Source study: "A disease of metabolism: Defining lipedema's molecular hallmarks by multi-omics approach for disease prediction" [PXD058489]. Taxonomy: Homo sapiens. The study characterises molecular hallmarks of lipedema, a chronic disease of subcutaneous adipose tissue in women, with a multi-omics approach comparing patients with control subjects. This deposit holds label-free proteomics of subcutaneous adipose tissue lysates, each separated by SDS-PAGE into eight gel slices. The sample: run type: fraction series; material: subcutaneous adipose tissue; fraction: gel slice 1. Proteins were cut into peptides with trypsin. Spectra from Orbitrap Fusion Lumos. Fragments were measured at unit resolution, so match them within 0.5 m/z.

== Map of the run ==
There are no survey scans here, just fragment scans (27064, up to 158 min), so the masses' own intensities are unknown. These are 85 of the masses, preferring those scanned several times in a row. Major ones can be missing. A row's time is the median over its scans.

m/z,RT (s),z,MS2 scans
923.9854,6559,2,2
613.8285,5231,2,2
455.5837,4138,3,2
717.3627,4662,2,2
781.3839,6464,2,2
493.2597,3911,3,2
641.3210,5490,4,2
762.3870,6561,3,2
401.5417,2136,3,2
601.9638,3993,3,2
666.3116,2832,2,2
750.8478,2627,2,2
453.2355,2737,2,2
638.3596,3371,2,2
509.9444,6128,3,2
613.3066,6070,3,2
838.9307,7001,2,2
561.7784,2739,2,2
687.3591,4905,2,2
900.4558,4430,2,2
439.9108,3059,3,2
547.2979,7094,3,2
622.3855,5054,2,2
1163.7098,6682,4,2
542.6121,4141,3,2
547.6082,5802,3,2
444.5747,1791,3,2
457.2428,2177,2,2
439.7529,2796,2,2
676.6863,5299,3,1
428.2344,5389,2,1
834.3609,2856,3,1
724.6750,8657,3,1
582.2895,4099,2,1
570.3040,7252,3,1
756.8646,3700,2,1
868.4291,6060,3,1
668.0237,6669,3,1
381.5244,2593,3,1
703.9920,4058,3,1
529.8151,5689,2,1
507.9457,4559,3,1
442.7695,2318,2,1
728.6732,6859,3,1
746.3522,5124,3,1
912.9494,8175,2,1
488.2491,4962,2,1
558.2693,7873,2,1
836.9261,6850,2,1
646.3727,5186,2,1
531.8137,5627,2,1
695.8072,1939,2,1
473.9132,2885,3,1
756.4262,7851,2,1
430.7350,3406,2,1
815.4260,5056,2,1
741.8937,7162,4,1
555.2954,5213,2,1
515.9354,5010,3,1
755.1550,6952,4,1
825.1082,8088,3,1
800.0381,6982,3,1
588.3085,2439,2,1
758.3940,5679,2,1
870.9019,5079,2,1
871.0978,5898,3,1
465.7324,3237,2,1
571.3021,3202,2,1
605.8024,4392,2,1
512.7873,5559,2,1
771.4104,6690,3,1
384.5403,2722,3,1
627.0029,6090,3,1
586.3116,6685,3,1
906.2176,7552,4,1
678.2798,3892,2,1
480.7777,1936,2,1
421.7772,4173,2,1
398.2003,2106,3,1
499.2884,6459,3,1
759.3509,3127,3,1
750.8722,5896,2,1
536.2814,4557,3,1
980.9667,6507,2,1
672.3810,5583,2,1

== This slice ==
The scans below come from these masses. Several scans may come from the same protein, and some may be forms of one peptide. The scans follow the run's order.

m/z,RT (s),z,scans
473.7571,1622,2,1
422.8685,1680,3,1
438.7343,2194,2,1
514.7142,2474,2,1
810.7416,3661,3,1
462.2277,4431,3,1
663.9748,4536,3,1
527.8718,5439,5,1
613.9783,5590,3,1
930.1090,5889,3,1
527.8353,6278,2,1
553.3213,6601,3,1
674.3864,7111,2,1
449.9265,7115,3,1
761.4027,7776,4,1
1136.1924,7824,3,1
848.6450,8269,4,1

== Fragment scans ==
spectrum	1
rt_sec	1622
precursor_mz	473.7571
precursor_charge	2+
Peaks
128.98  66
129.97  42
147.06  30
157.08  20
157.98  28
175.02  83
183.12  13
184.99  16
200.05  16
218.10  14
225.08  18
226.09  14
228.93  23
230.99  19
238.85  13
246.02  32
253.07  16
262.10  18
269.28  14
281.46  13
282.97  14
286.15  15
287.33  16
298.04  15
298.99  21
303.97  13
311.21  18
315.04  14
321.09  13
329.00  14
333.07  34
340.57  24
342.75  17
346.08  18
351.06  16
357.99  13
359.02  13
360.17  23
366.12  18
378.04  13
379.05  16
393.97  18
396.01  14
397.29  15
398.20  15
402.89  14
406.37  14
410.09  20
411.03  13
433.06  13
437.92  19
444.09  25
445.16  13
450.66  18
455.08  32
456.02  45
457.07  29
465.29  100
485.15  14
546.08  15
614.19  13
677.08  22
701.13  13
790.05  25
Labelled peaks: 128.98: a1 | 157.98: y1-NH3 | 175.02: y1 | 246.02: y2 | 253.07: b2-NH3 | 315.04: y3-H2O | 333.07: y3 | 398.20: b3 | 444.09: y4-H2O | 485.15: b4 | 614.19: b5
Top candidate: RLQSESAR (0.98)
Source protein: Pleckstrin homology-like domain family B member 1 (PHLDB1, Q86UU1)

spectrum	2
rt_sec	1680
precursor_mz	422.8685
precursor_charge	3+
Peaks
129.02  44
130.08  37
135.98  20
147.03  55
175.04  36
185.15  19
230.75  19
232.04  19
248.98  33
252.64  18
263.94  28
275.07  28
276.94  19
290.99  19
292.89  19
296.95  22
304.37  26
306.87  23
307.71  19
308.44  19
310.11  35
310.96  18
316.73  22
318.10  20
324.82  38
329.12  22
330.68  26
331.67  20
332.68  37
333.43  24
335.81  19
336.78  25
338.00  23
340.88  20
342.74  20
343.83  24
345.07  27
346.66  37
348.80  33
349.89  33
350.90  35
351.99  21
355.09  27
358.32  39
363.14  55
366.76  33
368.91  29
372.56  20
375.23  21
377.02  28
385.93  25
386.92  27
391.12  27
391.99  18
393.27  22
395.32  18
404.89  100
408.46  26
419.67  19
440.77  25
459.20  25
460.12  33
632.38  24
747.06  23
Labelled peaks: 129.02: y1-H2O | 147.03: y1 | 310.11: y6(2+) | 324.82: b5(2+) | 386.92: b3 | 440.77: y8(2+) | 460.12: y4
Top candidate: EEQM[Oxidation]DGTVTLK (0.45)
Source protein: DNA damage-binding protein 1 (DDB1, Q16531), if the peptide is right

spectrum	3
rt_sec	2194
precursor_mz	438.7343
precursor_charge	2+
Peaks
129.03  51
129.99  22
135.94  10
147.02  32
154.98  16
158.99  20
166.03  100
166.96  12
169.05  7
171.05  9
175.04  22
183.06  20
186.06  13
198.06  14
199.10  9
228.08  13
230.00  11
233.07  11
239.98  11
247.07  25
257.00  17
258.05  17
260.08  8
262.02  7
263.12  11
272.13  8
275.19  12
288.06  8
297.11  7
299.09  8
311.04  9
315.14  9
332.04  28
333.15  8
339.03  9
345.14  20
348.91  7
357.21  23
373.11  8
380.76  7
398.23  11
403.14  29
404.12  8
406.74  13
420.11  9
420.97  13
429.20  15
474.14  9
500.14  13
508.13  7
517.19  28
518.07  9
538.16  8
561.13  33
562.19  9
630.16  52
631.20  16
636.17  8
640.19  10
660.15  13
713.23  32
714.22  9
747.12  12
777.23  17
Labelled peaks: 129.03: y1-H2O | 147.02: y1 | 247.07: b2 | 258.05: y2-NH3 | 275.19: y2 | 315.14: y3-NH3 | 332.04: y3 or a3 | 403.14: y4 | 404.12: y4+i | 474.14: b4 | 500.14: y5-NH3 | 517.19: y5 | 518.07: y5+i | 630.16: y6 | 631.20: y6+i | 713.23: b7-NH3 | 714.22: b7-NH3+i | 777.23: y7
Top candidate: VM[Oxidation]LNAGQK (0.99)
Source protein: Tensin-1 (TNS1, Q9HBL0)

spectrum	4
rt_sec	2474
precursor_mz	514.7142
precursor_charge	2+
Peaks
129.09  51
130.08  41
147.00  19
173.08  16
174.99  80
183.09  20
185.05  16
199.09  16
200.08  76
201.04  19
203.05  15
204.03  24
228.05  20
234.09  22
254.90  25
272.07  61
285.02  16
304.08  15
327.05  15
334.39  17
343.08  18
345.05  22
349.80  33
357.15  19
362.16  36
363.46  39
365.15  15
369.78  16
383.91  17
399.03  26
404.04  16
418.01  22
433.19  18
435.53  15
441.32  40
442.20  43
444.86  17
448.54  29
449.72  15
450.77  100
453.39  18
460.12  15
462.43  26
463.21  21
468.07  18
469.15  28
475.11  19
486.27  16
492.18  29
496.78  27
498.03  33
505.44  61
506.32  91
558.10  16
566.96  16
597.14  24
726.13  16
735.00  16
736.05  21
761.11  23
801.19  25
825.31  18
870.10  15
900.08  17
Labelled peaks: 129.09: y1-H2O | 147.00: y1 | 234.09: y2 | 327.05: b3-H2O | 345.05: b3 | 363.46: y3 | 433.19: y4-NH3 | 450.77: y8(2+) | 505.44: precursor-H2O(2+) | 597.14: y5
Top candidate: QESSM[Oxidation]SESK (0.98)
Source protein: NK-tumor recognition protein (NKTR, P30414)

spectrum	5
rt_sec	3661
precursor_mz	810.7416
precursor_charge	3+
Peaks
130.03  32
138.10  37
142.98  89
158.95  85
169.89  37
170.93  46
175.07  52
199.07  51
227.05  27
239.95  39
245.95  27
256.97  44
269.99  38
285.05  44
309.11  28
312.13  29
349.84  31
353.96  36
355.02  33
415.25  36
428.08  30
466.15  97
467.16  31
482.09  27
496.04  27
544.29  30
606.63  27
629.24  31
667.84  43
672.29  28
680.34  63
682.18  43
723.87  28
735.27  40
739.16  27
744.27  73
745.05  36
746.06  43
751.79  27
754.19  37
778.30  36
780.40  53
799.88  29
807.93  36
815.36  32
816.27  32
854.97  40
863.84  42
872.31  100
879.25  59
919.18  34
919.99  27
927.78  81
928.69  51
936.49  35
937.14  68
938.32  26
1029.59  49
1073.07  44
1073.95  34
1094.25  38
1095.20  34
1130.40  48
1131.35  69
Labelled peaks: 142.98: a2 | 158.95: imm(W) | 170.93: b2 | 175.07: y1 | 256.97: a3 | 285.05: b3 | 312.13: y5(2+) | 466.15: y4 | 467.16: y4+i | 680.34: y11(2+) | 744.27: y12(2+) | 799.88: y13-NH3(2+) or y13-H2O(2+) | 872.31: y14(2+) | 936.49: y15(2+) | 1029.59: y16(2+) | 1073.07: y17(2+) | 1130.40: y18(2+)
Top candidate: GLNSWQQQQQQQQQPRPPPR as its M+1 isotope (0.50); alternatively GLN[Deamidated]SWQQQQQQQQQPRPPPR (0.30); alternatively GLNSWQ[Deamidated]QQQQQQQQPRPPPR (0.10)
Source protein: Tensin-1 (TNS1, Q9HBL0)

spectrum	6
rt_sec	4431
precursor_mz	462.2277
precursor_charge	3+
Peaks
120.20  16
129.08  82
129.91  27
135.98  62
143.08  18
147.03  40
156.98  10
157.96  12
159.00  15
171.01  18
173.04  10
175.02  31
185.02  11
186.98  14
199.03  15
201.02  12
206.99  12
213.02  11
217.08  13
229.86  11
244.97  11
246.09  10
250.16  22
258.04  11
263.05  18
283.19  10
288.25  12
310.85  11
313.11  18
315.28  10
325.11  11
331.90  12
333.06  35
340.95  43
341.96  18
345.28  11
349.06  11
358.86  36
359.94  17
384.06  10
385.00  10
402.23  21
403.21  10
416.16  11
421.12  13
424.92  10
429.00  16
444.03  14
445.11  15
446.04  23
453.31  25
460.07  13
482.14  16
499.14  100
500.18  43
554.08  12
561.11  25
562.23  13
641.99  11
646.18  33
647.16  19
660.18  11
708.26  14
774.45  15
Labelled peaks: 135.98: imm(Y) | 156.98: y1-H2O | 175.02: y1 | 244.97: b2-H2O | 263.05: b2 | 288.25: y2 | 349.06: a3 | 402.23: y3 | 499.14: y4 | 500.18: y4+i | 646.18: y5 | 647.16: y5+i | 774.45: y6
Top candidate: M[Oxidation]DNAYKFPNLR (0.99)
Source protein: Aldehyde oxidase (AOX1, Q06278)

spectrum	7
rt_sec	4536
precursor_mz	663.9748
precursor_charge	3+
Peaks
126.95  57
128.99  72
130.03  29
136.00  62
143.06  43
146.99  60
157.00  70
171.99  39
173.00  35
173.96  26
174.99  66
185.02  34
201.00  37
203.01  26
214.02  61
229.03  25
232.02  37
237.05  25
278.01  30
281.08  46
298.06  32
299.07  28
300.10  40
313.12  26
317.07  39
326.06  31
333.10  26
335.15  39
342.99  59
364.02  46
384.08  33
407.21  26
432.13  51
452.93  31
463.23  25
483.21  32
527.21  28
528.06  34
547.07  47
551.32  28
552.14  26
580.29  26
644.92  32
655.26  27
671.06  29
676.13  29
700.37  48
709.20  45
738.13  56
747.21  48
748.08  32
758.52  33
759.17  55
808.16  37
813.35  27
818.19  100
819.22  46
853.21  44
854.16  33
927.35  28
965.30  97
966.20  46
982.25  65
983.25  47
Labelled peaks: 136.00: imm(Y) | 146.99: y1 | 333.10: y3 | 384.08: y11(3+) | 644.92: y20(3+) | 655.26: b15(2+) | 747.21: b17(2+) | 927.35: b11
Top candidate: GDPGSQGSPGSRGAPGQYGEK as its M+1 isotope (0.50)
Source protein: Collagen alpha-5(VI) chain (COL6A5, A8TX70), if the peptide is right

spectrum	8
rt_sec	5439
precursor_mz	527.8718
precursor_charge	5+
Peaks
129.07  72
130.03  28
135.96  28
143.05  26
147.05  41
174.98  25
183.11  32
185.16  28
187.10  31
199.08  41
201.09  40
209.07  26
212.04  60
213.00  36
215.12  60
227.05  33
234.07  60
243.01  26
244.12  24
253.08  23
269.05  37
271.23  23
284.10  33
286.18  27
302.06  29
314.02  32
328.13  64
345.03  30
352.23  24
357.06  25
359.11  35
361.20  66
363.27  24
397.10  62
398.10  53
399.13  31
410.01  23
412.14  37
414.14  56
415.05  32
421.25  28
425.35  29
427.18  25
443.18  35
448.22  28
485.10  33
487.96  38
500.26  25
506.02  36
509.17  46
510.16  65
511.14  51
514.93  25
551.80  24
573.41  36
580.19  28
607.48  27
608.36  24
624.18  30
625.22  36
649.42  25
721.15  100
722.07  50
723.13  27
Labelled peaks: 129.07: y1-H2O | 147.05: y1 | 234.07: y2 or a2 | 363.27: y3 | 510.16: y4 | 514.93: y9(2+) | 624.18: y5 | 721.15: y6 | 722.07: y6+i
Top candidate: M[Oxidation]NNKPLFLHHVIM[Oxidation]HGIPNFESK (0.98)
Source protein: Tensin-1 (TNS1, Q9HBL0)

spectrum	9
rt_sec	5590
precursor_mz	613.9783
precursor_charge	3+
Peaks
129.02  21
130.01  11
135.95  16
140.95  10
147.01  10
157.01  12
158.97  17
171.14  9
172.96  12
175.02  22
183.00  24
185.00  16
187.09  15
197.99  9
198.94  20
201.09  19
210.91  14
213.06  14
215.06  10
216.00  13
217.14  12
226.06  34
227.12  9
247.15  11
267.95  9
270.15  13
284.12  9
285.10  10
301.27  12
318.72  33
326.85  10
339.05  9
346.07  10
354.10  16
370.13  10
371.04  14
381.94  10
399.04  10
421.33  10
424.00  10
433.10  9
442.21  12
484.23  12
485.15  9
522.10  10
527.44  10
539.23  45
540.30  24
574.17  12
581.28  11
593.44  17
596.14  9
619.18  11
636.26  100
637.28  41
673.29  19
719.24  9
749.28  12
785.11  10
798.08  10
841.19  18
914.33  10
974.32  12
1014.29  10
Labelled peaks: 157.01: y1-H2O | 175.02: y1 | 197.99: b2-H2O | 198.94: b2-NH3 | 216.00: b2 | 226.06: b4(2+) | 270.15: y5(2+) | 318.72: y6(2+) | 354.10: y3-NH3 | 371.04: y3 | 433.10: b4-NH3 | 442.21: y4 | 539.23: y5 | 636.26: y6 | 637.28: y6+i | 719.24: b7-H2O | 749.28: y7
Top candidate: SQSFSEAEPQLPPAPVR (0.99)
Source protein: Tensin-1 (TNS1, Q9HBL0)

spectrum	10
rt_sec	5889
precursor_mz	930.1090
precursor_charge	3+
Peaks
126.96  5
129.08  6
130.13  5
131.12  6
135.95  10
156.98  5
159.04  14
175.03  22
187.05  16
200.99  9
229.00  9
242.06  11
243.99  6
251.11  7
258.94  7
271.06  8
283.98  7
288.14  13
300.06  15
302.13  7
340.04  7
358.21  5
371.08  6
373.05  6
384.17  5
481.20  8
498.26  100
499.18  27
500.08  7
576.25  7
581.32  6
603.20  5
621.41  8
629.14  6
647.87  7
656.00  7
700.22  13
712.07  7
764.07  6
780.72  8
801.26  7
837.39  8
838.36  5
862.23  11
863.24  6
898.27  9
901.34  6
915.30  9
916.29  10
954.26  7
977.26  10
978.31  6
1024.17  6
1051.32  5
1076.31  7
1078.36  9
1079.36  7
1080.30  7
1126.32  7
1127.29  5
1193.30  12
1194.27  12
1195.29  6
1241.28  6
Labelled peaks: 135.95: imm(Y) | 156.98: y1-H2O | 175.03: y1 | 200.99: y3(2+) | 242.06: b2 | 271.06: a3 or y2-NH3 | 288.14: y2 | 384.17: y3-NH3 | 481.20: y4-NH3 | 498.26: y4 | 499.18: y4+i | 700.22: y6 | 712.07: b6 | 801.26: y7 | 898.27: y8-NH3 | 915.30: y8 | 954.26: b8 | 1051.32: b9-H2O | 1078.36: y9 | 1079.36: y9+i | 1126.32: b10 | 1127.29: b10+i | 1193.30: y10
Top candidate: IQGM[Oxidation]EHLEN[Deamidated]GPSVSVDYNTSDPLIR (0.95)
Source protein: Tensin-1 (TNS1, Q9HBL0)

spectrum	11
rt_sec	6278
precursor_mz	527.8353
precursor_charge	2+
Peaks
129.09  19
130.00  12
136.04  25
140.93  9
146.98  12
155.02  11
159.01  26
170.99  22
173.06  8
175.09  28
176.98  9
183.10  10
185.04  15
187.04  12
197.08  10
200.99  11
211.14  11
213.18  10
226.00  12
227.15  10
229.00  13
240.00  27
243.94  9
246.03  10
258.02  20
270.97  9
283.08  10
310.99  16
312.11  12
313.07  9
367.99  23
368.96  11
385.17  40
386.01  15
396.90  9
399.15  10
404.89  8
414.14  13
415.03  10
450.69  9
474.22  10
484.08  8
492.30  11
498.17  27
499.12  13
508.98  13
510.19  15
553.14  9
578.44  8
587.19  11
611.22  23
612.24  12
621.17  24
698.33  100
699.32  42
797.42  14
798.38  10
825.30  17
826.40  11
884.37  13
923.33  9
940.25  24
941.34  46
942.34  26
Labelled peaks: 170.99: b2 | 175.09: y1 | 240.00: b3-H2O | 258.02: b3 | 385.17: y3 | 386.01: y3+i | 399.15: y7(2+) | 498.17: y4 | 611.22: y5 | 612.24: y5+i | 698.33: y6 | 699.32: y6+i | 797.42: y7 | 884.37: y8 | 941.34: y9 | 942.34: y9+i
Top candidate: LGSVSLIPLR (0.99)
Source protein: Arf-GAP with Rho-GAP domain, ANK repeat and PH domain-containing protein 1 (ARAP1, Q96P48)

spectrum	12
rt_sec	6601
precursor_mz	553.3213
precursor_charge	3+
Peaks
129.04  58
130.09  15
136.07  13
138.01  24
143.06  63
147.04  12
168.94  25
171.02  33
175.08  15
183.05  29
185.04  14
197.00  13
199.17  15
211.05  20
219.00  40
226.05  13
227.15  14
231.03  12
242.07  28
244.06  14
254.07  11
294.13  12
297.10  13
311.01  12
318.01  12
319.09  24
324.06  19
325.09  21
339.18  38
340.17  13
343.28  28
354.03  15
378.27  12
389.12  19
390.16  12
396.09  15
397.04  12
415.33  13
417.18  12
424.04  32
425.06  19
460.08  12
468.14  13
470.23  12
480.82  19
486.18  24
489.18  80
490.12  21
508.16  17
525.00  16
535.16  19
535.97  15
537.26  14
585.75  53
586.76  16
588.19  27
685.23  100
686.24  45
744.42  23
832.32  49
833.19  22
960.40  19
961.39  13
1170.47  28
Labelled peaks: 143.06: a2 | 171.02: b2 | 175.08: y1 | 242.07: b3 | 244.06: y2-H2O | 319.09: y3 | 343.28: y7(2+) | 389.12: b4 | 417.18: y8(2+) | 424.04: y12(3+) | 470.23: b5-H2O | 480.82: y9(2+) | 489.18: y5 | 490.12: y5+i | 537.26: y10(2+) | 585.75: y11(2+) or b11(2+) | 588.19: y6 | 685.23: y7 | 686.24: y7+i | 744.42: y14(2+) | 832.32: y8 | 833.19: y8+i | 960.40: y9 | 961.39: y9+i | 1170.47: y11
Top candidate: GLAM[Oxidation]VPLKFPVGLGSR (0.99)
Source protein: Aldehyde oxidase (AOX1, Q06278)

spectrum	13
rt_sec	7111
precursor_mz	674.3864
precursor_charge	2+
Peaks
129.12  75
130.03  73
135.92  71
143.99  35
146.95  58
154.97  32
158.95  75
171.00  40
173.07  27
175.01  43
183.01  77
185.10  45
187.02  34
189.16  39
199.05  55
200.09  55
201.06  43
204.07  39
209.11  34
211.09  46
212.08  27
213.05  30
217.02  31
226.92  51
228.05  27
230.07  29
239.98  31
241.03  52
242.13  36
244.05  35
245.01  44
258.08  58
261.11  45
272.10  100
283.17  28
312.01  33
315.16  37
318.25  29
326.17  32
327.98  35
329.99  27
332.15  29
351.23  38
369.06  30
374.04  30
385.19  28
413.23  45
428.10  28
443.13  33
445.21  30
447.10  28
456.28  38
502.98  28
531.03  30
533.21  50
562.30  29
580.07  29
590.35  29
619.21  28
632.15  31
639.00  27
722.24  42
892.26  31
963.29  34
Labelled peaks: 146.95: y1 | 158.95: b2 | 244.05: a3 | 261.11: y2 | 272.10: b3 | 332.15: y3 | 385.19: b4 | 428.10: a5 | 447.10: y9(2+) | 456.28: b5 | 722.24: y7 | 892.26: y9 | 963.29: y10
Top candidate: TGIIAAVTAFAANK (0.99)
Source protein: Aldehyde oxidase (AOX1, Q06278)

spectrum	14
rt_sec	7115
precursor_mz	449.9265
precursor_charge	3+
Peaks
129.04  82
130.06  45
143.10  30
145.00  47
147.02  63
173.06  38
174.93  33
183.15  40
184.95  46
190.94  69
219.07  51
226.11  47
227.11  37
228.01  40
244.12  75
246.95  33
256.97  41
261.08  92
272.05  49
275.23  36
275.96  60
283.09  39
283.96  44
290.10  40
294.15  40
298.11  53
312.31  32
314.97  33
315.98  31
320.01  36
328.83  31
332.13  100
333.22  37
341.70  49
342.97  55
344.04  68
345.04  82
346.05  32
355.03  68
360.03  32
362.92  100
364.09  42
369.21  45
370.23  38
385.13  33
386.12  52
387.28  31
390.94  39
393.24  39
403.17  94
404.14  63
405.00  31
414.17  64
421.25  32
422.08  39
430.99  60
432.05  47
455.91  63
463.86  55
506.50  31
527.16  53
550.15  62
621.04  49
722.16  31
The same neutral mass as scan 13, in a different charge state and at about the same time. The peaks in common include that scan's b3, y1, y2 and y3.
Labelled peaks: 129.04: y1-H2O | 147.02: y1 | 244.12: a3 | 261.08: y2 | 272.05: b3 | 332.13: y3 | 385.13: b4 or y4-H2O | 403.17: y4 | 527.16: b6 | 550.15: y5
Top candidate: TGIIAAVTAFAANK (0.99)
Source protein: Aldehyde oxidase (AOX1, Q06278)

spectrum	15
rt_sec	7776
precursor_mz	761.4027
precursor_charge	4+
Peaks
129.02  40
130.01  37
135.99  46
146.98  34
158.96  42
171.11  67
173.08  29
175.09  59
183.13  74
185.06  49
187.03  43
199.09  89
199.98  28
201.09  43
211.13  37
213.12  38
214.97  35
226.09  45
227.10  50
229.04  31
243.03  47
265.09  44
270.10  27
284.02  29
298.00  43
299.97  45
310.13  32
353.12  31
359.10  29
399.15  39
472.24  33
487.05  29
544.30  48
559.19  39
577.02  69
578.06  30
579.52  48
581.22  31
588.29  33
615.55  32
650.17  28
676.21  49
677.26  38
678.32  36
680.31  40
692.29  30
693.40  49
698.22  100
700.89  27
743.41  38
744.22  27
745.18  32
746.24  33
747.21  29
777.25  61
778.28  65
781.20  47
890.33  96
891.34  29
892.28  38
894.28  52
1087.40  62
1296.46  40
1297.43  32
Labelled peaks: 158.96: imm(W) | 171.11: a2 | 175.09: y1 | 199.09: b2 | 299.97: b3 | 577.02: y4 | 578.06: y4+i | 676.21: y5 | 777.25: y6 | 890.33: y7 | 891.34: y7+i | 892.28: b9 | 894.28: y16(2+)
Top candidate: VVTPLSPPTNLHLEANPDTGVLTVSWER (0.90)
Source protein: Fibronectin (FN1, P02751)

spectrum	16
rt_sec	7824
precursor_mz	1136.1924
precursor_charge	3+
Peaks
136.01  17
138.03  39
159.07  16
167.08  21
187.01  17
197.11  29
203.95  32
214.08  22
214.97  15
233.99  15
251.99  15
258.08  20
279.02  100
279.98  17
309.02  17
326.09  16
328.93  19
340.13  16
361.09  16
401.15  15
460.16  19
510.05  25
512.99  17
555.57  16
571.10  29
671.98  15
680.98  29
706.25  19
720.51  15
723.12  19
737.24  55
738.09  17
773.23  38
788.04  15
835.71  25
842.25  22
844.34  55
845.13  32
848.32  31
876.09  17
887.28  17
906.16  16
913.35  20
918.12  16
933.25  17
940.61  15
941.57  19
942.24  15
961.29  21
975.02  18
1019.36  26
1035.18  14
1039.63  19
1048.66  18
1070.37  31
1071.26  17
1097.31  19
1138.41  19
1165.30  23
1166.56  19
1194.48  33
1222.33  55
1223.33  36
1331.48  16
Labelled peaks: 136.01: imm(Y) | 214.08: b2 or y2-H2O | 328.93: y3-NH3 | 361.09: b3 | 460.16: y4 | 571.10: b5 | 706.25: a6 | 737.24: b13(2+) or b19(3+) | 844.34: b15(2+) | 848.32: b7 | 918.12: b16(2+) or y15(2+) | 961.29: b8 | 975.02: b17(2+) | 1048.66: b18(2+) | 1165.30: b10 | 1222.33: b11 | 1331.48: a12
Top candidate: GRFPLYNLGFGHNVDFNFLEVM[Oxidation]SM[Oxidation]ENNGR (0.99)
Source protein: Inter-alpha-trypsin inhibitor heavy chain H1 (ITIH1, P19827)

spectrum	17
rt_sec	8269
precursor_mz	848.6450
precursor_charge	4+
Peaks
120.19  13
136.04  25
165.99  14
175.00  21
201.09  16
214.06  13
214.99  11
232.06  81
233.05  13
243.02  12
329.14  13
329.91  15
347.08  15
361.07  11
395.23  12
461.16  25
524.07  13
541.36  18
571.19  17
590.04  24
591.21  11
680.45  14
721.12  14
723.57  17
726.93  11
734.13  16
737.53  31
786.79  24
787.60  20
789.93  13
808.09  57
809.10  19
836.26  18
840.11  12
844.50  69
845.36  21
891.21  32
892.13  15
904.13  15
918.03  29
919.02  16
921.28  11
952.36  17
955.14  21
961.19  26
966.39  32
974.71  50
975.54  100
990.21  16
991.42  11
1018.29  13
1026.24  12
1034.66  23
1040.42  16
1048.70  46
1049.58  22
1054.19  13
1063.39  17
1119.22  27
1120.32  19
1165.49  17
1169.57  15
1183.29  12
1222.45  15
Against scan 16, this peptide measures about 15.00 Da lighter. Recurring here: scan 16's b5, b8, b10, b11, b17(2+) and b18(2+).
Labelled peaks: 136.04: imm(Y) | 175.00: y1 | 214.06: b2 or y2-H2O | 232.06: y2 | 329.91: y3-NH3 | 347.08: y3 | 361.07: b3 or y6(2+) | 461.16: y4 | 571.19: b5 | 590.04: y5 | 591.21: y5+i | 680.45: b12(2+) | 721.12: y6 | 734.13: b6 | 737.53: b13(2+) | 786.79: b14(2+) | 808.09: y7 | 809.10: y7+i | 891.21: b23(3+) | 918.03: b16(2+) | 955.14: y8 | 961.19: b8 | 966.39: b17-NH3(2+) or b17-H2O(2+) | 974.71: b17(2+) | 1018.29: b9 | 1048.70: b18(2+) | 1054.19: y9 | 1165.49: b10 | 1169.57: b20(2+) | 1183.29: y10 | 1222.45: b11
Top candidate: GRFPLYNLGFGHNVDFNFLEVM[Oxidation]SMENN[Deamidated]GR (0.95)
Source protein: Inter-alpha-trypsin inhibitor heavy chain H1 (ITIH1, P19827)

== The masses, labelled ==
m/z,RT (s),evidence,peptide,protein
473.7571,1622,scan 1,RLQSESAR,PHLDB1
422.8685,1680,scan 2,EEQM[Oxidation]DGTVTLK (only a guess),"DDB1, if the peptide is right"
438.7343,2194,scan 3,VM[Oxidation]LNAGQK,TNS1
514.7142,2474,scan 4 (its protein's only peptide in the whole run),QESSM[Oxidation]SESK,NKTR (rests on one peptide)
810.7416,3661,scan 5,GLNSWQQQQQQQQQPRPPPR as its M+1 isotope (modification uncertain),TNS1
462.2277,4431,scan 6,M[Oxidation]DNAYKFPNLR,AOX1
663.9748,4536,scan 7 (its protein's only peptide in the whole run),GDPGSQGSPGSRGAPGQYGEK as its M+1 isotope (uncertain),"COL6A5, if the peptide is right (rests on one peptide)"
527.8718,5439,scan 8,M[Oxidation]NNKPLFLHHVIM[Oxidation]HGIPNFESK,TNS1
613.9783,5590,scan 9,SQSFSEAEPQLPPAPVR,TNS1
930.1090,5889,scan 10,IQGM[Oxidation]EHLEN[Deamidated]GPSVSVDYNTSDPLIR,TNS1
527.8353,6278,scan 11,LGSVSLIPLR,ARAP1
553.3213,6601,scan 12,GLAM[Oxidation]VPLKFPVGLGSR,AOX1
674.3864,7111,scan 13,TGIIAAVTAFAANK,AOX1
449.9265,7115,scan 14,TGIIAAVTAFAANK,AOX1
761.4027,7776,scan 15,VVTPLSPPTNLHLEANPDTGVLTVSWER,FN1
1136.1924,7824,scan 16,GRFPLYNLGFGHNVDFNFLEVM[Oxidation]SM[Oxidation]ENNGR,ITIH1
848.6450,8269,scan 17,GRFPLYNLGFGHNVDFNFLEVM[Oxidation]SMENN[Deamidated]GR,ITIH1

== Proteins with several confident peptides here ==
- Scans 3, 5, 8, 9 and 10: 5 peptides of Tensin-1 (TNS1, Q9HBL0). These scans cover residues 304-325, 436-460, 744-760, 771-790 and 1831-1838 of its 1839 residues.
- Scans 6, 12, 13 and 14: 3 peptides of Aldehyde oxidase (AOX1, Q06278). These scans cover residues 814-827, 894-904 and 1006-1021 of its 1338 residues.